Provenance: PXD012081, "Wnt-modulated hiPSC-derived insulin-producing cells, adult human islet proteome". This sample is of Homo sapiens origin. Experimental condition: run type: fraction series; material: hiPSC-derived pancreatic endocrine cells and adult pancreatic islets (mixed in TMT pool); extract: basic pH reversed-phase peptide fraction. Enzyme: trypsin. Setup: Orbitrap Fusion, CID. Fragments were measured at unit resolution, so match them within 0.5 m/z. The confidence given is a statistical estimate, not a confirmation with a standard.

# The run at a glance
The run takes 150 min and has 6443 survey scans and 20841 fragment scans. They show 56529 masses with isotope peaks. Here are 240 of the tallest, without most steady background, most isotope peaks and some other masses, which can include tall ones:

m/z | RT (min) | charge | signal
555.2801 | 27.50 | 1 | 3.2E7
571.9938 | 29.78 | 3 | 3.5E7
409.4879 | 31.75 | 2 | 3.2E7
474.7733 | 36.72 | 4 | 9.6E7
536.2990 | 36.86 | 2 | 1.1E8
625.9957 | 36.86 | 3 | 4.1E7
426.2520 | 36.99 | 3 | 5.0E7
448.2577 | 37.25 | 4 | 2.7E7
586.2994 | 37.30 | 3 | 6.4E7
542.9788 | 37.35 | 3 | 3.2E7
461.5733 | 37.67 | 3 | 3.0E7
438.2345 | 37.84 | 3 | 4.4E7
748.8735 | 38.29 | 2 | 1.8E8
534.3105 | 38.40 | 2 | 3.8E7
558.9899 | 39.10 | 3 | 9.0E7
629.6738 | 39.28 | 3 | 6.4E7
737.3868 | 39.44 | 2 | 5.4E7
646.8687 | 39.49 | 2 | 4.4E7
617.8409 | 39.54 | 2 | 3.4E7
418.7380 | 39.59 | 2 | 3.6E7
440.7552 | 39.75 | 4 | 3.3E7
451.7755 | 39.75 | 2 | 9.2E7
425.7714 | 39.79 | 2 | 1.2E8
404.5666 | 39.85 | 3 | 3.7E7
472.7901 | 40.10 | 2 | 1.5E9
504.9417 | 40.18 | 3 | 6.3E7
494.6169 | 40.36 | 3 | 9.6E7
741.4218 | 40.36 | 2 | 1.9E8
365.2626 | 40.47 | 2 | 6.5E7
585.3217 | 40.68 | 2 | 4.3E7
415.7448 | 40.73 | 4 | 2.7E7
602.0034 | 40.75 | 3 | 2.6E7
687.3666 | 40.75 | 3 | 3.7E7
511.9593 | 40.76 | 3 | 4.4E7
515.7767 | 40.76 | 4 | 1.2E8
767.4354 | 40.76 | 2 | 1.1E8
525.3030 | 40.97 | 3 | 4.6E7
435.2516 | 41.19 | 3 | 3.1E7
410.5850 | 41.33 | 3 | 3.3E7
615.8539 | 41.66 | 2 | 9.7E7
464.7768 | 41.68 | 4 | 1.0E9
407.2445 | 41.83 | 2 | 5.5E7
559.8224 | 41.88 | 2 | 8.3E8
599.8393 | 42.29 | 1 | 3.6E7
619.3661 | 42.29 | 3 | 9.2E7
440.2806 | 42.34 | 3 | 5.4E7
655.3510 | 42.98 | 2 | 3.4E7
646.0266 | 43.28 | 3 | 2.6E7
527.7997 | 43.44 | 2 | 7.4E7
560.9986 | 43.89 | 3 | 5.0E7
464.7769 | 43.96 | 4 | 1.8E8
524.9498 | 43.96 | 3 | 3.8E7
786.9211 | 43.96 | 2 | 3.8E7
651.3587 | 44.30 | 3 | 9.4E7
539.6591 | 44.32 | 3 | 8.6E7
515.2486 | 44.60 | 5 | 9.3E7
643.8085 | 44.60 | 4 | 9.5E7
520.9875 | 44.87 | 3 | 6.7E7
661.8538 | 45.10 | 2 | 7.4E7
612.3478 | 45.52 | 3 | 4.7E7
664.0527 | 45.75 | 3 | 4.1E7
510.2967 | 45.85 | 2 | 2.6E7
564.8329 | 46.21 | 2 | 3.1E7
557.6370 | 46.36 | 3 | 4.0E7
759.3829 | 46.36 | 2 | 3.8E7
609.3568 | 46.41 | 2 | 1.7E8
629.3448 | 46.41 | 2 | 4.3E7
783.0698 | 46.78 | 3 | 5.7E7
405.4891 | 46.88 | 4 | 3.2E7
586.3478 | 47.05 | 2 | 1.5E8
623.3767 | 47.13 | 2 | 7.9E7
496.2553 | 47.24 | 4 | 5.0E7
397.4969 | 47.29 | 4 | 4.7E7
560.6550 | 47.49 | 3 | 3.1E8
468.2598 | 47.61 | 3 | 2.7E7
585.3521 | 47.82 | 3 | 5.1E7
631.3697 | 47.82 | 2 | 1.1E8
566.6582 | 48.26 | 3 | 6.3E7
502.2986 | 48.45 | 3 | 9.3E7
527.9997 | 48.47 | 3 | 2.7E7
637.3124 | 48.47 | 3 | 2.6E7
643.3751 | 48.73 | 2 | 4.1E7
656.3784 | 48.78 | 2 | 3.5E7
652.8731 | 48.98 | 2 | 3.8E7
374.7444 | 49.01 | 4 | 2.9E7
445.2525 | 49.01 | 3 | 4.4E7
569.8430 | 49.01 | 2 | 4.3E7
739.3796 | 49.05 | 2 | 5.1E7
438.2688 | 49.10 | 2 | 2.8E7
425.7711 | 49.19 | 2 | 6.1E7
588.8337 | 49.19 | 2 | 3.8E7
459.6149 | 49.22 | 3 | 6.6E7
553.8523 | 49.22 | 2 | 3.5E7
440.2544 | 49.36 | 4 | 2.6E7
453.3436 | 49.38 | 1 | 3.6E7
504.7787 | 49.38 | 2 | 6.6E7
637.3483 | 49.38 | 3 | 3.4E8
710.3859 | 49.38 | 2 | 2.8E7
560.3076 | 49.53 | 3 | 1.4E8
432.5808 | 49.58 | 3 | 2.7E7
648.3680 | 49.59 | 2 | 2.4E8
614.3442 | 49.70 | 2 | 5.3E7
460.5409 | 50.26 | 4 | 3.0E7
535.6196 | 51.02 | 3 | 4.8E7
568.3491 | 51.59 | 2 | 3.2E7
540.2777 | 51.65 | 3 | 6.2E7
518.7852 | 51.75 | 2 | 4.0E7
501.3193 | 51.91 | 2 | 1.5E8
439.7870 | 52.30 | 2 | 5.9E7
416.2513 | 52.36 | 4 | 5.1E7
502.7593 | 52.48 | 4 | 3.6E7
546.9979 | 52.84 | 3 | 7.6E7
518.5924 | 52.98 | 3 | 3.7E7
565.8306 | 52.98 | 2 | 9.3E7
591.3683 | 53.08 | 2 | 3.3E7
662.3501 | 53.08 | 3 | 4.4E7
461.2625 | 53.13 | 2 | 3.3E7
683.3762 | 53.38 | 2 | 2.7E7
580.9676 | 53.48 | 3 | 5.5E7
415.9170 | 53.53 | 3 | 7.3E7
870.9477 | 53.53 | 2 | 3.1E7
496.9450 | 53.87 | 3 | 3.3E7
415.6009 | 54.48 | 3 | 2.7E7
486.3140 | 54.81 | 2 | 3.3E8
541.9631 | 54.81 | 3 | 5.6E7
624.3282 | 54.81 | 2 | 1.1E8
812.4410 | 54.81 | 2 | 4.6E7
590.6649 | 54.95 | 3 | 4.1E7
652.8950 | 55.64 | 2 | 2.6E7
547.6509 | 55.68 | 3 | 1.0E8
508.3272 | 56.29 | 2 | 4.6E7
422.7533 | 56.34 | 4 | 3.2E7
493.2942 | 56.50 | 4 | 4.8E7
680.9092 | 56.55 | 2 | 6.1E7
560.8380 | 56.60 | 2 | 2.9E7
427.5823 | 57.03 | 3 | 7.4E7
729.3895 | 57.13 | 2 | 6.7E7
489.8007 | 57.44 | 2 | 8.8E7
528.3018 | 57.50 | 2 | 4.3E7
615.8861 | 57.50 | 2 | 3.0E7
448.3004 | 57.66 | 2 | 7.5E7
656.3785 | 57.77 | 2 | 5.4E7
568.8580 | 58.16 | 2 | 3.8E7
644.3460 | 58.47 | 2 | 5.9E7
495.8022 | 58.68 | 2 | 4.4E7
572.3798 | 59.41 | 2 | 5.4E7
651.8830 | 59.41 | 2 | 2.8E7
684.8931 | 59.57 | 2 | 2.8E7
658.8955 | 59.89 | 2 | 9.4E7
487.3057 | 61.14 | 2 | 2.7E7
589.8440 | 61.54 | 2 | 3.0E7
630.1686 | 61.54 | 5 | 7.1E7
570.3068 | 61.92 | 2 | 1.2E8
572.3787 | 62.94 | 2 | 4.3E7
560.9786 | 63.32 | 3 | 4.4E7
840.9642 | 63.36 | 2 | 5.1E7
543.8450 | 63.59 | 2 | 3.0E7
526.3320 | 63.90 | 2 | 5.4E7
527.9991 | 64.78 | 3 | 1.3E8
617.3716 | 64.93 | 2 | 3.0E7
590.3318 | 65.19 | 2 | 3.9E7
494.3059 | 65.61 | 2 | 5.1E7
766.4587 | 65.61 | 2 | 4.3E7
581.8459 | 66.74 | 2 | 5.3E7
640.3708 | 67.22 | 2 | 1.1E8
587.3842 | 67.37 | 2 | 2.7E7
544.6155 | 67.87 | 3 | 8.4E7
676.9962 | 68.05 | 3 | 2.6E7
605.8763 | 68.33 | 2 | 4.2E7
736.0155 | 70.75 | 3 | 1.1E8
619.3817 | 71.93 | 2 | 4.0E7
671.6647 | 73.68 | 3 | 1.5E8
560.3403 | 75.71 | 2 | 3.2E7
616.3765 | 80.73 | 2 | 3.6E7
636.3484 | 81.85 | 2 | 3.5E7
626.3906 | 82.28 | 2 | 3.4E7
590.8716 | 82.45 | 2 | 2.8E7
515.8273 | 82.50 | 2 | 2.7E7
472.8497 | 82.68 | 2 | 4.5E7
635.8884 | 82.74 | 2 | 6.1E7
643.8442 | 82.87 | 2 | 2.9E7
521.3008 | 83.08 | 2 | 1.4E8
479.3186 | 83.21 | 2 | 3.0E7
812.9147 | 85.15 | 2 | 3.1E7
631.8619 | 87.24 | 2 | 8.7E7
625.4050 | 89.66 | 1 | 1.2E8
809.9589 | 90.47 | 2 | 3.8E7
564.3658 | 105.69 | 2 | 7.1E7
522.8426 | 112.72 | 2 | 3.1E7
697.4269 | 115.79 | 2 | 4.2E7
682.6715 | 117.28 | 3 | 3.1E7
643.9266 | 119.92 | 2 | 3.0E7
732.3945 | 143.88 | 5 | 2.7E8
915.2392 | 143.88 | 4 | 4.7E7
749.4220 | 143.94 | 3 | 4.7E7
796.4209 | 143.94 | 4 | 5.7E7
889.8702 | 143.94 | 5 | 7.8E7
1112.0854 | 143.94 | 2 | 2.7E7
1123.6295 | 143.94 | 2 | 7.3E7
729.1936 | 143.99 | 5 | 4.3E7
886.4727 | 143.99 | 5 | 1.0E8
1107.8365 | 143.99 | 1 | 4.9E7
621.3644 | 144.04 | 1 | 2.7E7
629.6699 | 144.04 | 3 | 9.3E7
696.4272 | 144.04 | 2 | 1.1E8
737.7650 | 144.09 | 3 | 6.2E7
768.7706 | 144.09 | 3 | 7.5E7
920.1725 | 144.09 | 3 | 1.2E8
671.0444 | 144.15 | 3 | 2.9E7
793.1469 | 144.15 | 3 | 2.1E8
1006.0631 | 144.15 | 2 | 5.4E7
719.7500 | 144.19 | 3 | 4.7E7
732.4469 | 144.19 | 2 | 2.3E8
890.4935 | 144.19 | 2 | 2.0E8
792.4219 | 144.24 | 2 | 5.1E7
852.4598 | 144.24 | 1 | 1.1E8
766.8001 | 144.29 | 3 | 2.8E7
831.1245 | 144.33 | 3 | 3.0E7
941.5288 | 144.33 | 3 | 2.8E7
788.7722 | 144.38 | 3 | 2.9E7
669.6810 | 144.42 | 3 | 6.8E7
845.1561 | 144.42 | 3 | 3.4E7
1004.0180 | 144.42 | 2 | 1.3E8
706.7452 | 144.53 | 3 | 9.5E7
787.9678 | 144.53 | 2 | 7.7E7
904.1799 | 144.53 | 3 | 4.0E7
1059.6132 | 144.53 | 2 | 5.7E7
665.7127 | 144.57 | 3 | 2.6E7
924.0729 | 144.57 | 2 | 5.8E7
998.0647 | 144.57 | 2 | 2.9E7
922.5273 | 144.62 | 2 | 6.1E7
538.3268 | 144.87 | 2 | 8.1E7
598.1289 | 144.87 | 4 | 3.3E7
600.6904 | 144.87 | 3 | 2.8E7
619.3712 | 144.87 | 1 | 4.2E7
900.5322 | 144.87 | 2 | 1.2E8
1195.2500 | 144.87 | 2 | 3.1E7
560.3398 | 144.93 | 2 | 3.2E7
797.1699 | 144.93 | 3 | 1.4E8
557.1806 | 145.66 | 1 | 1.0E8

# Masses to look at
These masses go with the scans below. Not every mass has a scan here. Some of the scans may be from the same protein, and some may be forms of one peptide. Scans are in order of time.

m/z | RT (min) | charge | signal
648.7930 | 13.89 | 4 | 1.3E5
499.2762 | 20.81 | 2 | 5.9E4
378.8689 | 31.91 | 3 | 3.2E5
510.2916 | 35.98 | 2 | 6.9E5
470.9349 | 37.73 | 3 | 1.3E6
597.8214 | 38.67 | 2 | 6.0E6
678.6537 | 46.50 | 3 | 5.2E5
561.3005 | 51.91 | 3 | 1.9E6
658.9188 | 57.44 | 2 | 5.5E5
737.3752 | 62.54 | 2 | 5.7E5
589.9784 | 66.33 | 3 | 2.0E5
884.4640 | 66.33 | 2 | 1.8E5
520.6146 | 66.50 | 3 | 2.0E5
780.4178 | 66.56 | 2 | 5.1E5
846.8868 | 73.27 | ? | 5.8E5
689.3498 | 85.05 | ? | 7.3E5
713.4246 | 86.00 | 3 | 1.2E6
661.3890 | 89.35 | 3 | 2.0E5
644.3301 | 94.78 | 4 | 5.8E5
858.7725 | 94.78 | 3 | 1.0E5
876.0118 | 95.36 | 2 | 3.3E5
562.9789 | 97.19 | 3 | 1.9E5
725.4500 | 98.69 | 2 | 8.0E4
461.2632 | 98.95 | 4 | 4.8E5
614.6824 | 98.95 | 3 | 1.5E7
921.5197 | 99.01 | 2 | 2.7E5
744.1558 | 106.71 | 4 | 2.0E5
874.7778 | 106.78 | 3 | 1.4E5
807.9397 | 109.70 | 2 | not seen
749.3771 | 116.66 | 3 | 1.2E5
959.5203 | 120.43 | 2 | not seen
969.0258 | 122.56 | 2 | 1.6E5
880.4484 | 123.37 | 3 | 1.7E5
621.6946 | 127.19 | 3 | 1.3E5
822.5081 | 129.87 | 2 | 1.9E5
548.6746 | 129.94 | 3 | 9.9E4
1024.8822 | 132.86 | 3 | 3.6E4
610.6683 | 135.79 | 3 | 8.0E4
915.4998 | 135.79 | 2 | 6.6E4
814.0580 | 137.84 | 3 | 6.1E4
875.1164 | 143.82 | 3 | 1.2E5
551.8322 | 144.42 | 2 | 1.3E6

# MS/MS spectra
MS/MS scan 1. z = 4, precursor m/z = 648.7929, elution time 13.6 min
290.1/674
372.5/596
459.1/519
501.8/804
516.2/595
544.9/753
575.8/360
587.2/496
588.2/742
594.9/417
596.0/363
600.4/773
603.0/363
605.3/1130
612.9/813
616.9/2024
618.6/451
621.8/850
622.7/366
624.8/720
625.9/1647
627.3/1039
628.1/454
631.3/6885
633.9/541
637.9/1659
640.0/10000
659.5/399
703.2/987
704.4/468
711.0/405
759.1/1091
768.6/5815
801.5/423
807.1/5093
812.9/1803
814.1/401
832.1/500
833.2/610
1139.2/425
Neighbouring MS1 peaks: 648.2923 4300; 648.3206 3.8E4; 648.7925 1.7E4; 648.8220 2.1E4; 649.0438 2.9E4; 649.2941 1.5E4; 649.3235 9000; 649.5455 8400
Best candidate: [TMT6plex]-AGTEDEEEEEEGRRETPEDR [high]
From: Proteasome assembly chaperone 1 (PSMG1, O95456)
Assigned peaks:
290.1  y(2)
516.2  y(4)
501.8  y(12)+++
588.2  b(4)
703.2  b(5)
768.6  b(18)+++
807.1  b(19)+++ or y(13)-H2O++
704.4  b(5) iso1

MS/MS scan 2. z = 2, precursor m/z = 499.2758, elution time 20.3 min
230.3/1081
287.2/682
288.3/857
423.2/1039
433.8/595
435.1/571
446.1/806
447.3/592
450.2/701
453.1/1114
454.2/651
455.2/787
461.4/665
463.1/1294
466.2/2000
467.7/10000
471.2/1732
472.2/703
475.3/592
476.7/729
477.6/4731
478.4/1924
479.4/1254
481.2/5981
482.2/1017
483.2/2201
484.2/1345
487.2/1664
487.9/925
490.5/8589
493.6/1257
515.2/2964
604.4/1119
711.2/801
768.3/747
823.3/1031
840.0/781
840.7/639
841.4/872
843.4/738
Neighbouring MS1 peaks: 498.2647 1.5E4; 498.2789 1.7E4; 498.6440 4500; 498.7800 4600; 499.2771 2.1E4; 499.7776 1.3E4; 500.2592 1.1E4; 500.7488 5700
Best candidate: [TMT6plex]-GPMPPNR [very low]
From: Serrate RNA effector molecule homolog (SRRT, Q9BXP5), if the peptide is right
Assigned peaks:
483.2  y(4)
711.2  y(6)
287.2  b(1)
515.2  b(3)
823.3  b(6)
466.2  y(4)-NH3
487.2  a(3)
490.5  precursor-H2O++

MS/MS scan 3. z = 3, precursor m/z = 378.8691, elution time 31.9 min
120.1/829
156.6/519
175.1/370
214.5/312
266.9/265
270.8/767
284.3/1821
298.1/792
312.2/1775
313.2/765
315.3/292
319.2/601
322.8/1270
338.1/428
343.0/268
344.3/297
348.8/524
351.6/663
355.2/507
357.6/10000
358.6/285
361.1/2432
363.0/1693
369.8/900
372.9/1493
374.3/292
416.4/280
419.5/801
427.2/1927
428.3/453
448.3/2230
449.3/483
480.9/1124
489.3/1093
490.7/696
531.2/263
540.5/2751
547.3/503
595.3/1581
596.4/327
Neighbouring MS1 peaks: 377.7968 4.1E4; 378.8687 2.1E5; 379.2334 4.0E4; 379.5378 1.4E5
Best candidate: [TMT6plex]-M[Oxidation]AFLDHR [very high]
From: Exportin-T (XPOT, O43592)
Assigned peaks:
175.1  y(1)
312.2  y(2)
156.6  y(2)++
427.2  y(3)
270.8  y(4)++
344.3  y(5)++
448.3  b(2)
595.3  b(3)
480.9  b(6)++
372.9  precursor-H2O+++
120.1  imm(F)
428.3  y(3) iso1
449.3  b(2) iso1
596.4  b(3) iso1

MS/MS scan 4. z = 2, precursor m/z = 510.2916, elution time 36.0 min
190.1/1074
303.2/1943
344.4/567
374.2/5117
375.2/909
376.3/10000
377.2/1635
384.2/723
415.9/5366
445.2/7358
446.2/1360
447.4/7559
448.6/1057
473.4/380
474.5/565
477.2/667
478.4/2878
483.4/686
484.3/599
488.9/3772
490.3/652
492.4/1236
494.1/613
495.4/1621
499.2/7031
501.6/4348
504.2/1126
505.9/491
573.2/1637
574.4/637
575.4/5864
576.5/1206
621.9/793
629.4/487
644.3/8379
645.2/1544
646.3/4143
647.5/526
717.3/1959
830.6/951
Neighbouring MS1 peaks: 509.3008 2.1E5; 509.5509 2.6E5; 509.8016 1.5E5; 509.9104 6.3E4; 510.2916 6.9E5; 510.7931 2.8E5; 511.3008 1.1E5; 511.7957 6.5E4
Best candidate: [Acetyl]-M[Oxidation]IAAQAK[TMT6plex] [very high]
From: Protein mab-21-like 2 (MAB21L2, Q9Y586) (or a close relative)
Assigned peaks:
376.3  y(1)
447.4  y(2)
575.4  y(3)
646.3  y(4)
830.6  y(6)
415.9  y(6)++
190.1  b(1)
303.2  b(2)
374.2  b(3)
445.2  b(4)
573.2  b(5)
644.3  b(6)
629.4  y(4)-NH3
501.6  precursor-H2O++
375.2  b(3) iso1
377.2  y(1) iso1
446.2  b(4) iso1
576.5  y(3) iso1
645.2  b(6) iso1

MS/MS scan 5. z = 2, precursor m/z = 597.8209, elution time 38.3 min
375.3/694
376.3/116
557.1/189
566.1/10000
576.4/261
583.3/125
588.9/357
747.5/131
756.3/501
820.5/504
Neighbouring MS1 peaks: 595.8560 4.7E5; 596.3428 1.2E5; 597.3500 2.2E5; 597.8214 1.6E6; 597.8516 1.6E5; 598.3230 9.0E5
Best candidate: [TMT6plex]-M[Oxidation]ALVSADSR [low]
From: SAGA-associated factor 29 (SGF29, Q96ES7), if the peptide is right
Assigned peaks:
588.9  precursor-H2O++

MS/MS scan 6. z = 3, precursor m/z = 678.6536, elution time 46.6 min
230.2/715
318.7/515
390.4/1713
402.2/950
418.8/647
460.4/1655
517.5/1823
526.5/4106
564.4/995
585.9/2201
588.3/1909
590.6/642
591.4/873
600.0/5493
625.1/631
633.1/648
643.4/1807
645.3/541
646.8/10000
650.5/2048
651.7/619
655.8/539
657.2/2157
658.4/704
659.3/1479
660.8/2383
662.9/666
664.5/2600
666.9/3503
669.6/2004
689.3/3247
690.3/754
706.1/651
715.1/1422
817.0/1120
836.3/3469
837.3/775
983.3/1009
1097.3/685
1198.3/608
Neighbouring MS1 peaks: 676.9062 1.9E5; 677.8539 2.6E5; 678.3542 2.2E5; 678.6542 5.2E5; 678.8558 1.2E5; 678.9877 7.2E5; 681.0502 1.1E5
Best candidate: [TMT6plex]-HC[Carbamidomethyl]HDGTNFFTGEAGVR [very high]
From: Alpha-L-iduronidase (IDUA, P35475)
Assigned peaks:
402.2  y(4)
588.3  y(6)
689.3  y(7)
983.3  y(9)
1097.3  y(10)
390.4  b(4)++
526.5  b(7)++
817.0  b(12)++
600.0  y(11)++ or b(8)++
664.5  b(9)-H2O++ or b(3)
836.3  b(5) or y(8)
690.3  y(7) iso1

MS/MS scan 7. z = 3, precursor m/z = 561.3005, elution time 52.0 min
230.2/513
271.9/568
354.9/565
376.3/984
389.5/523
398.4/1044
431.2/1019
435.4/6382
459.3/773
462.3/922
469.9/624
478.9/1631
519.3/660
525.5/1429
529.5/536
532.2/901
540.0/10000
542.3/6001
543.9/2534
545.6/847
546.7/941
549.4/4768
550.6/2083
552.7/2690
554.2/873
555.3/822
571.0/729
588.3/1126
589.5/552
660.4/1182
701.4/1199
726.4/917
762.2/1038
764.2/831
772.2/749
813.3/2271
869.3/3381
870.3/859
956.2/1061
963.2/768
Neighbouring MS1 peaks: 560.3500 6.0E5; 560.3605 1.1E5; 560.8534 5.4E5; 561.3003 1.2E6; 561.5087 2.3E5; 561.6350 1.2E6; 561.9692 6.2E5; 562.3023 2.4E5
Best candidate: [TMT6plex]-SPQPSSPALEHFR [very high]
From: Transient receptor potential cation channel subfamily M member 4 (TRPM4, Q8TD43)
Assigned peaks:
459.3  y(3)
230.2  y(3)++
588.3  y(4)
701.4  y(5)
772.2  y(6)
869.3  y(7)
435.4  y(7)++
478.9  y(8)++
571.0  y(10)++
542.3  b(3)
726.4  b(5)
813.3  b(6)
469.9  y(8)-H2O++
398.4  b(6)-H2O++
589.5  y(4) iso1
870.3  y(7) iso1

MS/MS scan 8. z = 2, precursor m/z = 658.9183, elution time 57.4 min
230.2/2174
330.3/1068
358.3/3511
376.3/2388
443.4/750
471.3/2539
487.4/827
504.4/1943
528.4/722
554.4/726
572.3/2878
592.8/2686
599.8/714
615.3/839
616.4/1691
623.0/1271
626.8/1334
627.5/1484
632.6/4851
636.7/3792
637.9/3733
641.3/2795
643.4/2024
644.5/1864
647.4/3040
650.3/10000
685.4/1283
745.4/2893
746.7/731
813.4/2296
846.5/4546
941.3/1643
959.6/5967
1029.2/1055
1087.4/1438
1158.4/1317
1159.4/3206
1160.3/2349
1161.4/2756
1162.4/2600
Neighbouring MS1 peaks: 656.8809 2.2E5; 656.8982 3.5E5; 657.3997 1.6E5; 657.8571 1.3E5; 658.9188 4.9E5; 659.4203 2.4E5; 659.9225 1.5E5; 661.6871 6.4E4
Best candidate: [TMT6plex]-QLTLQQK[TMT6plex] [very high]
From: Kinesin-like protein KIF7 (KIF7, Q2M1P5)
Assigned peaks:
376.3  y(1)
504.4  y(2)
745.4  y(4)
846.5  y(5)
959.6  y(6)
358.3  b(1)
471.3  b(2)
572.3  b(3)
685.4  b(4)
813.4  b(5)
615.3  y(3)-NH3
554.4  b(3)-H2O
330.3  a(1)
443.4  a(2)
650.3  precursor-H2O++

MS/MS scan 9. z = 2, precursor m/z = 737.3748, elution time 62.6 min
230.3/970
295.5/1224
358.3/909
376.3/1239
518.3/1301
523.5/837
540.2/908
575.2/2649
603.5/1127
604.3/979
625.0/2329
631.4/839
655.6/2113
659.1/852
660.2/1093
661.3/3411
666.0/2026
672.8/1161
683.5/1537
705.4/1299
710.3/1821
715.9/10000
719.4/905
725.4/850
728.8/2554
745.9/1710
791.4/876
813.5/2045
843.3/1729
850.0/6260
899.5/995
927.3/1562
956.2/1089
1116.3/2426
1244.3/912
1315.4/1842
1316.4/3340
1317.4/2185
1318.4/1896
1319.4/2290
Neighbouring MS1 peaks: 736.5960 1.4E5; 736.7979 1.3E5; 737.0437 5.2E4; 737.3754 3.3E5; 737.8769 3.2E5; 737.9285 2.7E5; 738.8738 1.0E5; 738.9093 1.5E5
Best candidate: [TMT6plex]-QC[Carbamidomethyl]LC[Carbamidomethyl]C[Carbamidomethyl]FK[TMT6plex] [very high]
From: Ubiquitin carboxyl-terminal hydrolase 34 (USP34, Q70CQ2)
Assigned peaks:
376.3  y(1)
523.5  y(2)
683.5  y(3)
843.3  y(4)
518.3  b(2)
631.4  b(3)
791.4  b(4)
603.5  a(3)
358.3  b(1) or y(1)-H2O

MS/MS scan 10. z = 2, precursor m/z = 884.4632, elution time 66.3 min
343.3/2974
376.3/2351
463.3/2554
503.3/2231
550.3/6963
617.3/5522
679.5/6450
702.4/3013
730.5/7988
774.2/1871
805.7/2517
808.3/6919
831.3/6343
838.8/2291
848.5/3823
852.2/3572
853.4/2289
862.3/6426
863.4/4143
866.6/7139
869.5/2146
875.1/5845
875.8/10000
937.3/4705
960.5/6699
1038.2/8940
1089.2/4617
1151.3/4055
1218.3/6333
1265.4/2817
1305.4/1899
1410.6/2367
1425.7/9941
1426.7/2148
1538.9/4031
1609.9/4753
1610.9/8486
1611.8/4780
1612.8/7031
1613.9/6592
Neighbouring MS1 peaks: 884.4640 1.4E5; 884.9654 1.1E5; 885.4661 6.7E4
Best candidate: [TMT6plex]-IC[Carbamidomethyl]NLTEEESSK[TMT6plex] [very high]
From: Ubiquitin carboxyl-terminal hydrolase 34 (USP34, Q70CQ2)
Assigned peaks:
376.3  y(1)
463.3  y(2)
550.3  y(3)
679.5  y(4)
808.3  y(5)
937.3  y(6)
1038.2  y(7)
1151.3  y(8)
1265.4  y(9)
1425.7  y(10)
343.3  b(1)
503.3  b(2)
617.3  b(3)
730.5  b(4)
831.3  b(5)
960.5  b(6)
1218.3  b(8)
1305.4  b(9)
875.8  precursor-H2O++
1426.7  y(10) iso1

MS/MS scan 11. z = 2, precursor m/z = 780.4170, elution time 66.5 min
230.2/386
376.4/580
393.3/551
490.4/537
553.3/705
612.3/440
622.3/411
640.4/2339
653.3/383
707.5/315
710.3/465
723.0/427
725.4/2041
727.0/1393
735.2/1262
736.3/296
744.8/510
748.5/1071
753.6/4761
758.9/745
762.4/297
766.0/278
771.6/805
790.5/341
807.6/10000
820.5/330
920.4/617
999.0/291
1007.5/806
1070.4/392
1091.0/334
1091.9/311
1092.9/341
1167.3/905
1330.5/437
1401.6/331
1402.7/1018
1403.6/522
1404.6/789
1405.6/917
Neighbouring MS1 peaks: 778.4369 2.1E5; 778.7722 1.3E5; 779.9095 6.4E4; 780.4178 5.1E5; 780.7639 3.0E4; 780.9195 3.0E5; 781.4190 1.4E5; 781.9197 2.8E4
Best candidate: [TMT6plex]-YC[Carbamidomethyl]SIPGYNK[TMT6plex] [very high]
From: A disintegrin and metalloproteinase with thrombospondin motifs 2 (ADAMTS2, O95450) (or a close relative)
Assigned peaks:
376.4  y(1)
490.4  y(2)
653.3  y(3)
710.3  y(4)
807.6  y(5)
1007.5  y(7)
393.3  b(1)
553.3  b(2)
640.4  b(3)
753.6  b(4)
1070.4  b(7)
790.5  y(5)-NH3
622.3  b(3)-H2O
735.2  b(4)-H2O
612.3  a(3)
725.4  a(4)
1167.3  y(8) or b(8)-NH3
771.6  precursor-H2O++
736.3  b(4)-H2O iso1

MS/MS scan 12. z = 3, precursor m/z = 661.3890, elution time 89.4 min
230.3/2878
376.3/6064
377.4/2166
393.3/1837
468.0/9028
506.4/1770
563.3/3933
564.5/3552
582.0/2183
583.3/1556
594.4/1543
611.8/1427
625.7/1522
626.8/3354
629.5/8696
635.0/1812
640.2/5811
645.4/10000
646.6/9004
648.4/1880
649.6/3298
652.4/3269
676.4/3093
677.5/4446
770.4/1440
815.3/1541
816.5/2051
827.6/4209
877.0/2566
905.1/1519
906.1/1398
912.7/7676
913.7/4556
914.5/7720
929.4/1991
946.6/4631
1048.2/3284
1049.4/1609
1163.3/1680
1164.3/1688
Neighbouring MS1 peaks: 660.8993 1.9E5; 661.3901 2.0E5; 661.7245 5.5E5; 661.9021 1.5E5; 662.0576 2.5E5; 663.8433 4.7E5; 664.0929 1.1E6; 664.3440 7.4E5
Best candidate: [TMT6plex]-VNFTEIDK[TMT6plex]NSK[TMT6plex] [very high]
From: ATPase family gene 2 protein homolog A (AFG2A, Q8NB90)
Assigned peaks:
376.3  y(1)
582.0  y(6)++
770.4  y(9)++
827.6  y(10)++
377.4  y(1) iso1

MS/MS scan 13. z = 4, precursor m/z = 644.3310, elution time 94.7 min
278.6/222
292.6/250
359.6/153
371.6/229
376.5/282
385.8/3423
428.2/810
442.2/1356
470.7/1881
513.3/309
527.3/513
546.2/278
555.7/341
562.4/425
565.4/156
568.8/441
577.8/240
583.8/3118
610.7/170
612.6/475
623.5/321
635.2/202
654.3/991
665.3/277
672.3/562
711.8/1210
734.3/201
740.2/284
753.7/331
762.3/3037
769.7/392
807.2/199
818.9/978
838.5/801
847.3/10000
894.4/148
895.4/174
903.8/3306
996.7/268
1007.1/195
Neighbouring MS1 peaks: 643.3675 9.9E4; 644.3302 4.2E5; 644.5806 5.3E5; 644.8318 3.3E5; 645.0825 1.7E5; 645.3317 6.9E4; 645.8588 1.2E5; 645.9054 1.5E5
Best candidate: [TMT6plex]-ESHWIGLTDSERENEWK[TMT6plex] [very high]
From: Collectin-12 (COLEC12, Q5KU26)
Assigned peaks:
376.5  y(1)
562.4  y(2)
711.8  y(9)++
762.3  y(10)++
818.9  y(11)++
847.3  y(12)++
903.8  y(13)++
996.7  y(14)++
583.8  b(3)
292.6  b(3)++
769.7  b(4)
442.2  b(5)++
470.7  b(6)++
527.3  b(7)++
577.8  b(8)++
635.2  b(9)++

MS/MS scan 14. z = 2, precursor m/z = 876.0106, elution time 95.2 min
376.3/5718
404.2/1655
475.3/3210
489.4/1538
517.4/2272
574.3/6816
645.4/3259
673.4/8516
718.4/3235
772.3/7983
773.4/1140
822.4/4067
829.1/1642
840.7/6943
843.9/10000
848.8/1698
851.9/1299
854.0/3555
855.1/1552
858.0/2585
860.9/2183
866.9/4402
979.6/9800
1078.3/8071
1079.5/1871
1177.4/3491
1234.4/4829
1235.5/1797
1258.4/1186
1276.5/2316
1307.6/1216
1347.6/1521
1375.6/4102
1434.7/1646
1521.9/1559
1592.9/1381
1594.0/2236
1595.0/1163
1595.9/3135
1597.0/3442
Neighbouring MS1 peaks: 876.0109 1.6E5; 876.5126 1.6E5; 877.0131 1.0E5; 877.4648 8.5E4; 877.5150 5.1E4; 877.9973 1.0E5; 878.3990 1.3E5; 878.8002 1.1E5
Best candidate: [TMT6plex]-SSLGVVTC[Carbamidomethyl]GSVVK[TMT6plex] [very high]
From: Stromal cell-derived factor 2 (SDF2, Q99470)
Assigned peaks:
376.3  y(1)
475.3  y(2)
718.4  y(5)
979.6  y(7)
1078.3  y(8)
1234.4  y(10)
1347.6  y(11)
1434.7  y(12)
404.2  b(2)
517.4  b(3)
673.4  b(5)
772.3  b(6)
1276.5  b(11)
1375.6  b(12)
1258.4  b(11)-H2O
489.4  a(3)
574.3  y(3) or b(4)
1177.4  b(10) or y(9)
866.9  precursor-H2O++
773.4  b(6) iso1
1079.5  y(8) iso1
1235.5  y(10) iso1

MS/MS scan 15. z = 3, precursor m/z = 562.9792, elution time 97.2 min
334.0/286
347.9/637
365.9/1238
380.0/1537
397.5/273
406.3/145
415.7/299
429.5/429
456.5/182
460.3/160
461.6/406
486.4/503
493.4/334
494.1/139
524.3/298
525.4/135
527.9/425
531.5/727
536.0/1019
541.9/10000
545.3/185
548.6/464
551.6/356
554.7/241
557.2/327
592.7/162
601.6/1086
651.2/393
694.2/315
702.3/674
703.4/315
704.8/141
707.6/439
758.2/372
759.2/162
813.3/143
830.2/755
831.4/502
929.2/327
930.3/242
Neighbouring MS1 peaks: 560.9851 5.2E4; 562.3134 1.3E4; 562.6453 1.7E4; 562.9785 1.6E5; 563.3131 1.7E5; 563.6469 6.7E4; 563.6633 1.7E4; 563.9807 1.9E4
Best candidate: [TMT6plex]-M[Oxidation]FPHVQTDVLVR [very high]
From: AP-4 complex subunit beta-1 (AP4B1, Q9Y6B7)
Assigned peaks:
486.4  y(4)
702.3  y(6)
830.2  y(7)
415.7  y(7)++
524.3  b(2)
758.2  b(4)
380.0  b(4)++
493.4  b(6)++
601.6  b(8)++
525.4  b(2) iso1
703.4  y(6) iso1
759.2  b(4) iso1
831.4  y(7) iso1

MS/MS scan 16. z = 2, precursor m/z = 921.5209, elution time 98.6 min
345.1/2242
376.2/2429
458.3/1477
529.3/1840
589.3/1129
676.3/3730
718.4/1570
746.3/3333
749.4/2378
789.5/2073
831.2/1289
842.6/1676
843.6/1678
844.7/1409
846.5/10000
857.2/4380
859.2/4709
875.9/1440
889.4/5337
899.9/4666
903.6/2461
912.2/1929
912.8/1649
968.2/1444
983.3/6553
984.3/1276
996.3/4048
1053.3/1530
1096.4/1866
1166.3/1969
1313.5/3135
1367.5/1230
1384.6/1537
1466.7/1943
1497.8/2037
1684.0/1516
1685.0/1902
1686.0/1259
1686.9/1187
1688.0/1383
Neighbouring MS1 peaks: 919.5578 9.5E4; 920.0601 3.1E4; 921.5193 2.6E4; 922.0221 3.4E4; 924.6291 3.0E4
Best candidate: [TMT6plex]-DLAGC[Carbamidomethyl]IHGLSNVK[TMT6plex] [very high]
From: Isocitrate dehydrogenase [NADP], mitochondrial (IDH2, P48735)
Assigned peaks:
376.2  y(1)
589.3  y(3)
676.3  y(4)
789.5  y(5)
846.5  y(6)
983.3  y(7)
1096.4  y(8)
1313.5  y(10)
1384.6  y(11)
1497.8  y(12)
749.4  y(12)++
345.1  b(1)
458.3  b(2)
529.3  b(3)
746.3  b(5)
859.2  b(6)
996.3  b(7)
1053.3  b(8)
1166.3  b(9)
1367.5  b(11)
1466.7  b(12)
718.4  a(5)
984.3  y(7) iso1

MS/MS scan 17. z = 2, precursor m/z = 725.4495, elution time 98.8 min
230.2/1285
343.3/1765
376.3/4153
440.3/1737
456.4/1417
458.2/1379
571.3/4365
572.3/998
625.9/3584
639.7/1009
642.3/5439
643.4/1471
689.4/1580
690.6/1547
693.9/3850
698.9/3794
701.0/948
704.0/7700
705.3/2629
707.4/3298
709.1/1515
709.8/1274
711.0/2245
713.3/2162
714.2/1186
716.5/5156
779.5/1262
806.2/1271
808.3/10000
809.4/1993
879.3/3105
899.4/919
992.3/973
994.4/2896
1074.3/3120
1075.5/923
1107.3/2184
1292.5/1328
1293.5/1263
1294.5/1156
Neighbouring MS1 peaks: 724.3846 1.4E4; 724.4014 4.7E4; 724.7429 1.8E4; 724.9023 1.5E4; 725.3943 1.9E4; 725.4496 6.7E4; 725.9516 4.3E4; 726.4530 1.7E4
Best candidate: [TMT6plex]-IISTTTLN[Deamidated]K[TMT6plex] [high]
From: Keratin, type II cytoskeletal 4 (KRT4, P19013) (or a close relative), a common contaminant
Assigned peaks:
376.3  y(1)
705.3  y(4)
806.2  y(5)
994.4  y(7)
343.3  b(1)
456.4  b(2)
1074.3  b(8)
716.5  precursor-H2O++

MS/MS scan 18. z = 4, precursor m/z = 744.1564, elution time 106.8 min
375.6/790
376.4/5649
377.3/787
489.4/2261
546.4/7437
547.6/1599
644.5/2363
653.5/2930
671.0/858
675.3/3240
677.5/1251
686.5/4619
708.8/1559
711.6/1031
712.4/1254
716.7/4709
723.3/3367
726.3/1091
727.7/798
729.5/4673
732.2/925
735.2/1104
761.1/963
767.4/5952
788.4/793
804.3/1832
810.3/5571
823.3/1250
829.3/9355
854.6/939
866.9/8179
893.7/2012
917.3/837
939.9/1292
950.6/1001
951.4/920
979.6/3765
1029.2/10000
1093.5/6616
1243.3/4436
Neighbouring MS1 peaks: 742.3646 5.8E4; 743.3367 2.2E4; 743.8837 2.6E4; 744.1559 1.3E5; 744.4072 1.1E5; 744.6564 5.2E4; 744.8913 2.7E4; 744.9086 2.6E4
Best candidate: [TMT6plex]-IK[TMT6plex]NENTEGSPQEDGVELEGLK[TMT6plex] [very high]
From: DNA topoisomerase 2-alpha (TOP2A, P11388)
Assigned peaks:
376.4  y(1)
489.4  y(2)
546.4  y(3)
675.3  y(4)
788.4  y(5)
723.3  y(11)++
644.5  b(7)++
716.7  b(9)++
829.3  b(11)++
893.7  b(12)++
979.6  b(14)++
1029.2  b(15)++
1093.5  b(16)++
1243.3  b(19)++
377.3  y(1) iso1
547.6  y(3) iso1

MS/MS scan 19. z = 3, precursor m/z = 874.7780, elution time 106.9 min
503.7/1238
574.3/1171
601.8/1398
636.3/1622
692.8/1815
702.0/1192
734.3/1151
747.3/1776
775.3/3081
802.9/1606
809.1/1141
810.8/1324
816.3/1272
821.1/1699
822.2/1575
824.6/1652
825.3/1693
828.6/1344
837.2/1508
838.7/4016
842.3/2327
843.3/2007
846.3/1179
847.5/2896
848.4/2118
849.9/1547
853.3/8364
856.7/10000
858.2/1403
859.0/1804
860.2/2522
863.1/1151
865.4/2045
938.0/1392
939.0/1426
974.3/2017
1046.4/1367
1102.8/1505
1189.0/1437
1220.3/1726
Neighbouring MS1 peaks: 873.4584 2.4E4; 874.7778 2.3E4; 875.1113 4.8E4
Best candidate: [TMT6plex]-N[Ammonia-loss]GNHVANSPVSIM[Oxidation]VVQSEIGDAR [very low] / [TMT6plex]-NGN[Ammonia-loss]HVANSPVSIM[Oxidation]VVQSEIGDAR [very low] / [TMT6plex]-NGNHVAN[Ammonia-loss]SPVSIM[Oxidation]VVQSEIGDAR [very low]
The fragments leave the site open.
From: Filamin-B (FLNB, O75369), if the peptide is right
Assigned peaks for the first candidate:
747.3  y(7)
974.3  y(9)
1220.3  y(11)
809.1  y(15)++
734.3  b(5)
503.7  b(8)++
775.3  b(13)++
824.6  b(14)++
1046.4  b(18)++
1102.8  b(19)++
1189.0  b(21)++
858.2  y(8)-NH3
636.3  b(11)-H2O++
692.8  b(12)-H2O++
865.4  b(15)-H2O++
601.8  b(10)++ or y(11)-H2O++
702.0  b(12)++ or y(13)-H2O++

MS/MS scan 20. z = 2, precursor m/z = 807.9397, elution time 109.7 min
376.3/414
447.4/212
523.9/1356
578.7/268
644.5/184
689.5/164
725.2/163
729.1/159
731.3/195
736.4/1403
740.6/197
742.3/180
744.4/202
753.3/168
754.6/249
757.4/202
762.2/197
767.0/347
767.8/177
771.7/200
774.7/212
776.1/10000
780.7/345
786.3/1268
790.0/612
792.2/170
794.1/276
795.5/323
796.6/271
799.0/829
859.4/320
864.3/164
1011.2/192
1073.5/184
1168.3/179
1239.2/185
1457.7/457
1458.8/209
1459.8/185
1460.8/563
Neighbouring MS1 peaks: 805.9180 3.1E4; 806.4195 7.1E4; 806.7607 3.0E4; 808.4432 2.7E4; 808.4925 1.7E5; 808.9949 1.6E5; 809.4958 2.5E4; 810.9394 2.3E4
Best candidate: [TMT6plex]-M[Oxidation]NLFSLC[Carbamidomethyl]QK[TMT6plex] [high]
From: Serine/threonine-protein kinase Nek6 (NEK6, Q9HC98)
Assigned peaks:
376.3  y(1)
799.0  precursor-H2O++

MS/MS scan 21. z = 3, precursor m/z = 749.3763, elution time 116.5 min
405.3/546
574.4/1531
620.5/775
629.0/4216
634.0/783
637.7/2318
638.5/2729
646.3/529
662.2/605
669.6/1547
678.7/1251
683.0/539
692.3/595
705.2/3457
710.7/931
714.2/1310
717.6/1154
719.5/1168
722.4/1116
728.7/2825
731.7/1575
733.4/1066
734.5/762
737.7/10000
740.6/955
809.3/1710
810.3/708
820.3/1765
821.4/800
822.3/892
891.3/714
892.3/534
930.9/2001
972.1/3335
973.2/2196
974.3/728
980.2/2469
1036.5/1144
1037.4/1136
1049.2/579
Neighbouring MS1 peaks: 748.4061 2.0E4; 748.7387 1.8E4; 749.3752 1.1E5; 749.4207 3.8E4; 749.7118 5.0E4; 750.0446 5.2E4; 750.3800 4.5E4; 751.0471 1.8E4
Best candidate: [TMT6plex]-TPSFM[Oxidation]YPQGTASSQMVLR [high]
From: Neurofascin (NFASC, O94856)
Assigned peaks:
646.3  y(5)
733.4  y(6)
820.3  y(7)
891.3  y(8)
637.7  y(12)++
719.5  y(13)++
662.2  b(4)
809.3  b(5)
972.1  b(6)
678.7  b(10)++
714.2  b(11)++
930.9  b(15)++
980.2  b(16)++
1036.5  b(17)++
705.2  b(11)-H2O++
810.3  b(5) iso1
821.4  y(7) iso1
973.2  b(6) iso1

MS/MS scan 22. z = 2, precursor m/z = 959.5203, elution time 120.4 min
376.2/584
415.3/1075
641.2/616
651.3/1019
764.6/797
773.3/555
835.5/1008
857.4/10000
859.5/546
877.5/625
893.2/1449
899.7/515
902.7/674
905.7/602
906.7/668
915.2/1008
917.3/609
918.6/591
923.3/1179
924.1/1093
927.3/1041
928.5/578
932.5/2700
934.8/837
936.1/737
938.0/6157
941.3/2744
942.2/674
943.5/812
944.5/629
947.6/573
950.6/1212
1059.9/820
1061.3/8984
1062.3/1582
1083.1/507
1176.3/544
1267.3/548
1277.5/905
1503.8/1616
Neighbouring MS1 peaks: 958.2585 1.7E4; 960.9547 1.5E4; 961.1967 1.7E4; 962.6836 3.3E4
Best candidate: [TMT6plex]-ANPETDPEALFQK[TMT6plex] [very high]
From: SAGA-associated factor 29 (SGF29, Q96ES7)
Assigned peaks:
376.2  y(1)
651.3  y(3)
764.6  y(4)
835.5  y(5)
1061.3  y(7)
1277.5  y(9)
1503.8  y(11)
415.3  b(2)
641.2  b(4)
857.4  b(6)
947.6  y(6)-NH3
950.6  precursor-H2O++
1062.3  y(7) iso1

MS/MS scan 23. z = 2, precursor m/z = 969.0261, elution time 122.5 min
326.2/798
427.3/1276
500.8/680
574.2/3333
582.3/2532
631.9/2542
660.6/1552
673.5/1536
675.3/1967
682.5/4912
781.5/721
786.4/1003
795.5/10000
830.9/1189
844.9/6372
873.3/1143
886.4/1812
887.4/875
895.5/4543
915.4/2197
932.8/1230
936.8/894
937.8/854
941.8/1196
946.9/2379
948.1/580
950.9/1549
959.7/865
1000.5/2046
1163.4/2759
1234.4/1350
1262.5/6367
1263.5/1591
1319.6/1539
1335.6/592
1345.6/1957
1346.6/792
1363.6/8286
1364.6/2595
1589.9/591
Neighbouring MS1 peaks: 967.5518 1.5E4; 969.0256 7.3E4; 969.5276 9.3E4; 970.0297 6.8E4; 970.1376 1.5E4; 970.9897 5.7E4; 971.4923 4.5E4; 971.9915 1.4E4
Best candidate: [TMT6plex]-GRETLTLYVTPEVTE [very high]
From: Serine protease HTRA2, mitochondrial (HTRA2, O43464)
Assigned peaks:
574.2  y(5)
675.3  y(6)
786.4  b(5)
1000.5  b(7)
500.8  b(7)++
1163.4  b(8)
582.3  b(8)++
1262.5  b(9)
631.9  b(9)++
1363.6  b(10)
682.5  b(10)++
1589.9  b(12)
795.5  b(12)++
844.9  b(13)++
895.5  b(14)++
1345.6  b(10)-H2O
1335.6  a(10)
673.5  b(4) or b(10)-H2O++
959.7  precursor-H2O++
1263.5  b(9) iso1
1364.6  b(10) iso1

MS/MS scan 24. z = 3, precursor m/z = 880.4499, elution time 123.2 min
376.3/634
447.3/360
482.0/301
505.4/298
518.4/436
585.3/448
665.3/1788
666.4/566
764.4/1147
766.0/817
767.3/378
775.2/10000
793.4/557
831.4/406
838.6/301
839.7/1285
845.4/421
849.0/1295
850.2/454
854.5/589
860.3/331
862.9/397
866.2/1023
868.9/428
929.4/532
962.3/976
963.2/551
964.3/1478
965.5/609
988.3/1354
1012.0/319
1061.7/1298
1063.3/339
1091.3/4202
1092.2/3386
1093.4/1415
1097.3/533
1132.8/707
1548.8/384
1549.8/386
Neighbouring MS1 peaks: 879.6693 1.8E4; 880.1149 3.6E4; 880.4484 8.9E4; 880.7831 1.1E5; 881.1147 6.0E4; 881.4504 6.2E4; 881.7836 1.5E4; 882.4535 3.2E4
Best candidate: [TMT6plex]-M[Oxidation]TANSVLEPGN[Deamidated]SEVSLVC[Carbamidomethyl]EK[TMT6plex] [moderate]
From: RNA-binding protein RO60 (RO60, P10155), if the peptide is right
Assigned peaks:
376.3  y(1)
505.4  y(2)
665.3  y(3)
764.4  y(4)
964.3  y(6)
1548.8  y(12)
775.2  y(12)++
839.7  y(13)++
849.0  b(6)
962.3  b(7)
1091.3  b(8)
988.3  b(17)++
860.3  y(5)-NH3
929.4  b(16)-H2O++
766.0  y(12)-H2O++ or y(12)-NH3++
666.4  y(3) iso1
963.2  b(7) iso1
965.5  y(6) iso1
1092.2  b(8) iso1
1549.8  y(12) iso1

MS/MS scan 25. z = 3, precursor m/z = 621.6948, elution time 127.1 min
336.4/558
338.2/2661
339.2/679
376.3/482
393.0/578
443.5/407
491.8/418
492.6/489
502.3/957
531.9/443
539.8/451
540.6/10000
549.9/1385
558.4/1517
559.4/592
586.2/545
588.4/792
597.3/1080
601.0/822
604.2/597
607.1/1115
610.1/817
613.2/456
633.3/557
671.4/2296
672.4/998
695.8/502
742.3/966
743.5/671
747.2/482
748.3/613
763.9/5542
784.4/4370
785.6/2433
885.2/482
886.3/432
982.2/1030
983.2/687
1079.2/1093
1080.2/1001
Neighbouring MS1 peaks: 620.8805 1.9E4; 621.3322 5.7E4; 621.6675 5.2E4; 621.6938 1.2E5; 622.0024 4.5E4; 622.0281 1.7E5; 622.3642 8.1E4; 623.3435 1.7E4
Best candidate: [TMT6plex]-SQLILPPPVHVDYR [high]
From: General transcription factor IIH subunit 3 (GTF2H3, Q13889)
Assigned peaks:
338.2  y(2)
885.2  y(7)
491.8  y(8)++
540.6  y(9)++
597.3  y(10)++
558.4  b(3)
671.4  b(4)
784.4  b(5)
763.9  b(12)++
559.4  b(3) iso1
672.4  b(4) iso1

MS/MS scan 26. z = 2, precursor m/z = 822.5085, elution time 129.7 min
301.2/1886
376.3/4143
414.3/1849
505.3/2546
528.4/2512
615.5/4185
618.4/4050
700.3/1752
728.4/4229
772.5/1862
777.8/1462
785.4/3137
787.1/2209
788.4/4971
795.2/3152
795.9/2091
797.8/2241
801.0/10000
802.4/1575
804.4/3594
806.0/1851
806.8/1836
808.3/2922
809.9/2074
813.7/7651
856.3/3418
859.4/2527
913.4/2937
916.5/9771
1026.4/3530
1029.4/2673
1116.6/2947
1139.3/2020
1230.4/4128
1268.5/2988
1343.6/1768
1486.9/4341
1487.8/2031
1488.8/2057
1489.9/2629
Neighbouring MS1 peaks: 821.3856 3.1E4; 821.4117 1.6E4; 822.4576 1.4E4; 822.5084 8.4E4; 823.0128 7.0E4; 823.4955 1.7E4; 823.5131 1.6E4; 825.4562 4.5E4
Best candidate: [TMT6plex]-AINSLGAGIIEK[TMT6plex] [very high]
From: Lysine-specific histone demethylase 2 (KDM1B, Q8NB78)
Assigned peaks:
376.3  y(1)
505.3  y(2)
618.4  y(3)
788.4  y(5)
859.4  y(6)
916.5  y(7)
1029.4  y(8)
1116.6  y(9)
1230.4  y(10)
1343.6  y(11)
301.2  b(1)
414.3  b(2)
528.4  b(3)
615.5  b(4)
728.4  b(5)
785.4  b(6)
856.3  b(7)
913.4  b(8)
1026.4  b(9)
1268.5  b(11)
700.3  a(5)
813.7  precursor-H2O++

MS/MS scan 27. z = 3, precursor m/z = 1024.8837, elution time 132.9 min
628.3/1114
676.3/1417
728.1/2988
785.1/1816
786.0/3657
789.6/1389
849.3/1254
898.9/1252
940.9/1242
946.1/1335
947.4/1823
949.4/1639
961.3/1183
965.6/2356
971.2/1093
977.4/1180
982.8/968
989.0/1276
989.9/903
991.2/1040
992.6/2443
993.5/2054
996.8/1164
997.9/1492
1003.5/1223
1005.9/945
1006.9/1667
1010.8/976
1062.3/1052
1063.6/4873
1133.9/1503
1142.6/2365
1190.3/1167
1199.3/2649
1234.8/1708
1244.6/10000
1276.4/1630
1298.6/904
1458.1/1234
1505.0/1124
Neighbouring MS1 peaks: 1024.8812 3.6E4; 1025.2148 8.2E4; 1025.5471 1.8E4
Best candidate: [TMT6plex]-DLGLPNRDQTDDQVTIDSALATQK[TMT6plex] [high]
From: Isocitrate dehydrogenase [NADP], mitochondrial (IDH2, P48735)
Assigned peaks:
676.3  y(4)
789.6  y(5)
947.4  y(7)
1062.3  y(8)
628.3  b(4)
785.1  b(12)++
849.3  b(13)++
898.9  b(14)++
949.4  b(15)++
1005.9  b(16)++
1063.6  b(17)++
1142.6  b(19)++
1199.3  b(20)++
1234.8  b(21)++
977.4  b(7)-H2O
996.8  b(16)-H2O++

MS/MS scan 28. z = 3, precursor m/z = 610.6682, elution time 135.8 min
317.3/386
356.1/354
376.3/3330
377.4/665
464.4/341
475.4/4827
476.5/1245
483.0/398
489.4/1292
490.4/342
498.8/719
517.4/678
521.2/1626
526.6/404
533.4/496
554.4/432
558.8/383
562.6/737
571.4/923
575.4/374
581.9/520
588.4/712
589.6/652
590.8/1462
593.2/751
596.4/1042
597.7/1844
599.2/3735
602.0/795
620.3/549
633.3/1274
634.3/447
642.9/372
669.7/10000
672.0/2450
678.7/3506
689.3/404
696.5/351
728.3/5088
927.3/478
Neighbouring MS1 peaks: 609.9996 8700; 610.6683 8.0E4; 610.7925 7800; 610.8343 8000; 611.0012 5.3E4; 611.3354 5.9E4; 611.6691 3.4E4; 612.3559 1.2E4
Best candidate: [TMT6plex]-VYC[Carbamidomethyl]C[Carbamidomethyl]DLTTLVK[TMT6plex] [very high]
From: Beta-chimaerin (CHN2, P52757)
Assigned peaks:
376.3  y(1)
475.4  y(2)
588.4  y(3)
689.3  y(4)
927.3  b(5)
521.2  b(6)++
678.7  b(9)++
728.3  b(10)++
571.4  b(7)++ or y(3)-NH3
669.7  y(9)++ or b(9)-H2O++
377.4  y(1) iso1
476.5  y(2) iso1

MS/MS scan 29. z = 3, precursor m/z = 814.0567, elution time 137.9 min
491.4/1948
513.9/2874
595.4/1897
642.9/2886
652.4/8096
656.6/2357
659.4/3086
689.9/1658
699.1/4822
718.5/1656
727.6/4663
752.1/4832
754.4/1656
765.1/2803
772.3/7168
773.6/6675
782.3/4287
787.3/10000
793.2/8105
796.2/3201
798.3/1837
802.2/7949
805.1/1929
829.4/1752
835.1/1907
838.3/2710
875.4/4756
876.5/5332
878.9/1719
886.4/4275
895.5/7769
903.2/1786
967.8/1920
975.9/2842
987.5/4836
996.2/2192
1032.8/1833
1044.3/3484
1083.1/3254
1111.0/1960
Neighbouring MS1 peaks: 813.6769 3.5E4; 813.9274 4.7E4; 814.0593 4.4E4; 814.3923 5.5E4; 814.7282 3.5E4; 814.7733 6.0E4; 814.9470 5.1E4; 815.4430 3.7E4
Best candidate: [TMT6plex]-NFPAIGGTGPTSDTGWGC[Carbamidomethyl]M[Oxidation]LR [very high]
From: Cysteine protease ATG4B (ATG4B, Q9Y4P1)
Assigned peaks:
595.4  y(4)
652.4  y(5)
838.3  y(6)
895.5  y(7)
996.2  y(8)
699.1  y(12)++
727.6  y(13)++
835.1  y(16)++
975.9  y(19)++
491.4  b(2)
659.4  b(4)
772.3  b(5)
829.4  b(6)
886.4  b(7)
987.5  b(8)
773.6  b(14)++
802.2  b(15)++
689.9  y(12)-H2O++
754.4  b(5)-H2O

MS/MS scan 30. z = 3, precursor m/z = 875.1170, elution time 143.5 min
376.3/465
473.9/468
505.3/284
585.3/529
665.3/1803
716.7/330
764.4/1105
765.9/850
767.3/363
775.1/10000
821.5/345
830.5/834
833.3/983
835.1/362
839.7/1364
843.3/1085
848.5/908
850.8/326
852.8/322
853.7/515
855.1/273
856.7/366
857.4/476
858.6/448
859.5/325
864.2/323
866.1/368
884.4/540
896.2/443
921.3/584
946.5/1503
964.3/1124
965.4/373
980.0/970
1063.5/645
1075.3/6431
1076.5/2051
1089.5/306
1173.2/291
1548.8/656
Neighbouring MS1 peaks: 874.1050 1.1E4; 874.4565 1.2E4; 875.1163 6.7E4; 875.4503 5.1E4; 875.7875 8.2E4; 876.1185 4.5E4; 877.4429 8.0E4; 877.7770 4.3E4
Best candidate: [TMT6plex]-MTANSVLEPGN[Deamidated]SEVSLVC[Carbamidomethyl]EK[TMT6plex] [moderate]
From: RNA-binding protein RO60 (RO60, P10155), if the peptide is right
Assigned peaks:
376.3  y(1)
665.3  y(3)
764.4  y(4)
964.3  y(6)
1063.5  y(7)
1548.8  y(12)
775.1  y(12)++
839.7  y(13)++
896.2  y(14)++
833.3  b(6)
946.5  b(7)
1075.3  b(8)
716.7  b(12)++
765.9  y(12)-H2O++
821.5  b(14)-H2O++
830.5  b(14)++ or y(13)-H2O++
980.0  b(17)++ or y(16)-H2O++
965.4  y(6) iso1
1076.5  b(8) iso1

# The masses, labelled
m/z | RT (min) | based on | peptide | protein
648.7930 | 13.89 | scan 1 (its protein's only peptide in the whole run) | [TMT6plex]-AGTEDEEEEEEGRRETPEDR | PSMG1 (rests on one peptide)
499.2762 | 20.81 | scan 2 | [TMT6plex]-GPMPPNR (only a guess) | SRRT, if the peptide is right
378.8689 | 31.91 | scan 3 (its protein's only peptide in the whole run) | [TMT6plex]-M[Oxidation]AFLDHR | XPOT (rests on one peptide)
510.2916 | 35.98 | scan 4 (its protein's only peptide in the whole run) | [Acetyl]-M[Oxidation]IAAQAK[TMT6plex] | MAB21L2 (or a close relative) (rests on one peptide)
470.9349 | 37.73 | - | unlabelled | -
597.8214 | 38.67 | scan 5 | [TMT6plex]-M[Oxidation]ALVSADSR (uncertain) | SGF29, if the peptide is right
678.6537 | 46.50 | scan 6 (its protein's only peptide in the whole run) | [TMT6plex]-HC[Carbamidomethyl]HDGTNFFTGEAGVR | IDUA (rests on one peptide)
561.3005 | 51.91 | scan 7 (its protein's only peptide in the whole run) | [TMT6plex]-SPQPSSPALEHFR | TRPM4 (rests on one peptide)
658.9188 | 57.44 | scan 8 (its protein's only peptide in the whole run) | [TMT6plex]-QLTLQQK[TMT6plex] | KIF7 (rests on one peptide)
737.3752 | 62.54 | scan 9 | [TMT6plex]-QC[Carbamidomethyl]LC[Carbamidomethyl]C[Carbamidomethyl]FK[TMT6plex] | USP34
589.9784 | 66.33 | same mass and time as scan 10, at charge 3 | [TMT6plex]-IC[Carbamidomethyl]NLTEEESSK[TMT6plex] | USP34
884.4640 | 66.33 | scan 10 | [TMT6plex]-IC[Carbamidomethyl]NLTEEESSK[TMT6plex] | USP34
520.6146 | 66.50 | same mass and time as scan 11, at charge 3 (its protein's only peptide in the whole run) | [TMT6plex]-YC[Carbamidomethyl]SIPGYNK[TMT6plex] | ADAMTS2 (or a close relative) (rests on one peptide)
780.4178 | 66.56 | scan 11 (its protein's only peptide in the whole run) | [TMT6plex]-YC[Carbamidomethyl]SIPGYNK[TMT6plex] | ADAMTS2 (or a close relative) (rests on one peptide)
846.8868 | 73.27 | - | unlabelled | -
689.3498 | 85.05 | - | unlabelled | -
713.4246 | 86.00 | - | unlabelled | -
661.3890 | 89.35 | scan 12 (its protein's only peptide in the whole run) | [TMT6plex]-VNFTEIDK[TMT6plex]NSK[TMT6plex] | AFG2A (rests on one peptide)
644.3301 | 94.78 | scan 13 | [TMT6plex]-ESHWIGLTDSERENEWK[TMT6plex] | COLEC12
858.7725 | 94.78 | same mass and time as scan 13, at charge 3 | [TMT6plex]-ESHWIGLTDSERENEWK[TMT6plex] | COLEC12
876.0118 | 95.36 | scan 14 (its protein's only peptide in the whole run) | [TMT6plex]-SSLGVVTC[Carbamidomethyl]GSVVK[TMT6plex] | SDF2 (rests on one peptide)
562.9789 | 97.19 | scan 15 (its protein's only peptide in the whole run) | [TMT6plex]-M[Oxidation]FPHVQTDVLVR | AP4B1 (rests on one peptide)
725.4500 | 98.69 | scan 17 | [TMT6plex]-IISTTTLN[Deamidated]K[TMT6plex] | KRT4 (or a close relative), a contaminant
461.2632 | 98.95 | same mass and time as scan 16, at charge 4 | [TMT6plex]-DLAGC[Carbamidomethyl]IHGLSNVK[TMT6plex] | IDH2
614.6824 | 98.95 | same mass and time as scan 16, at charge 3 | [TMT6plex]-DLAGC[Carbamidomethyl]IHGLSNVK[TMT6plex] | IDH2
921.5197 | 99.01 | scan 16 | [TMT6plex]-DLAGC[Carbamidomethyl]IHGLSNVK[TMT6plex] | IDH2
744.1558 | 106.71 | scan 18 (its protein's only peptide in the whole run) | [TMT6plex]-IK[TMT6plex]NENTEGSPQEDGVELEGLK[TMT6plex] | TOP2A (rests on one peptide)
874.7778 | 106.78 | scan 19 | [TMT6plex]-N[Ammonia-loss]GNHVANSPVSIM[Oxidation]VVQSEIGDAR (only a guess) | FLNB, if the peptide is right
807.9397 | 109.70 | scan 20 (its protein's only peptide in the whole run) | [TMT6plex]-M[Oxidation]NLFSLC[Carbamidomethyl]QK[TMT6plex] | NEK6 (rests on one peptide)
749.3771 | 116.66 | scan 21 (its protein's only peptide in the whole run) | [TMT6plex]-TPSFM[Oxidation]YPQGTASSQMVLR | NFASC (rests on one peptide)
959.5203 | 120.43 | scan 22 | [TMT6plex]-ANPETDPEALFQK[TMT6plex] | SGF29
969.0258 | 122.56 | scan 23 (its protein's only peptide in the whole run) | [TMT6plex]-GRETLTLYVTPEVTE | HTRA2 (rests on one peptide)
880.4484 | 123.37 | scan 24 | [TMT6plex]-M[Oxidation]TANSVLEPGN[Deamidated]SEVSLVC[Carbamidomethyl]EK[TMT6plex] (uncertain) | RO60, if the peptide is right
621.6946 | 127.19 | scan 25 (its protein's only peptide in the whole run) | [TMT6plex]-SQLILPPPVHVDYR | GTF2H3 (rests on one peptide)
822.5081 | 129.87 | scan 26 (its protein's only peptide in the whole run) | [TMT6plex]-AINSLGAGIIEK[TMT6plex] | KDM1B (rests on one peptide)
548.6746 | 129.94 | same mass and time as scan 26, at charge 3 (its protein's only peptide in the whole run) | [TMT6plex]-AINSLGAGIIEK[TMT6plex] | KDM1B (rests on one peptide)
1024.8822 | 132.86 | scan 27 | [TMT6plex]-DLGLPNRDQTDDQVTIDSALATQK[TMT6plex] | IDH2
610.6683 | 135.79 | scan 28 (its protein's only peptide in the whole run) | [TMT6plex]-VYC[Carbamidomethyl]C[Carbamidomethyl]DLTTLVK[TMT6plex] | CHN2 (rests on one peptide)
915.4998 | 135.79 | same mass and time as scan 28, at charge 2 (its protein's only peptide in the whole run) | [TMT6plex]-VYC[Carbamidomethyl]C[Carbamidomethyl]DLTTLVK[TMT6plex] | CHN2 (rests on one peptide)
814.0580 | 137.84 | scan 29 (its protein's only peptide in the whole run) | [TMT6plex]-NFPAIGGTGPTSDTGWGC[Carbamidomethyl]M[Oxidation]LR | ATG4B (rests on one peptide)
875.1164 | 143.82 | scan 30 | [TMT6plex]-MTANSVLEPGN[Deamidated]SEVSLVC[Carbamidomethyl]EK[TMT6plex] (uncertain) | RO60, if the peptide is right
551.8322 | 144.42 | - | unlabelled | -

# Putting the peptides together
- Scans 9 and 10: 2 peptides of Ubiquitin carboxyl-terminal hydrolase 34 (USP34, Q70CQ2). These scans cover residues 45-51 and 131-141 of its 3546 residues.
- Scans 16 and 27: 2 peptides of Isocitrate dehydrogenase [NADP], mitochondrial (IDH2, P48735). These scans cover residues 83-106 and 414-426 of its 452 residues.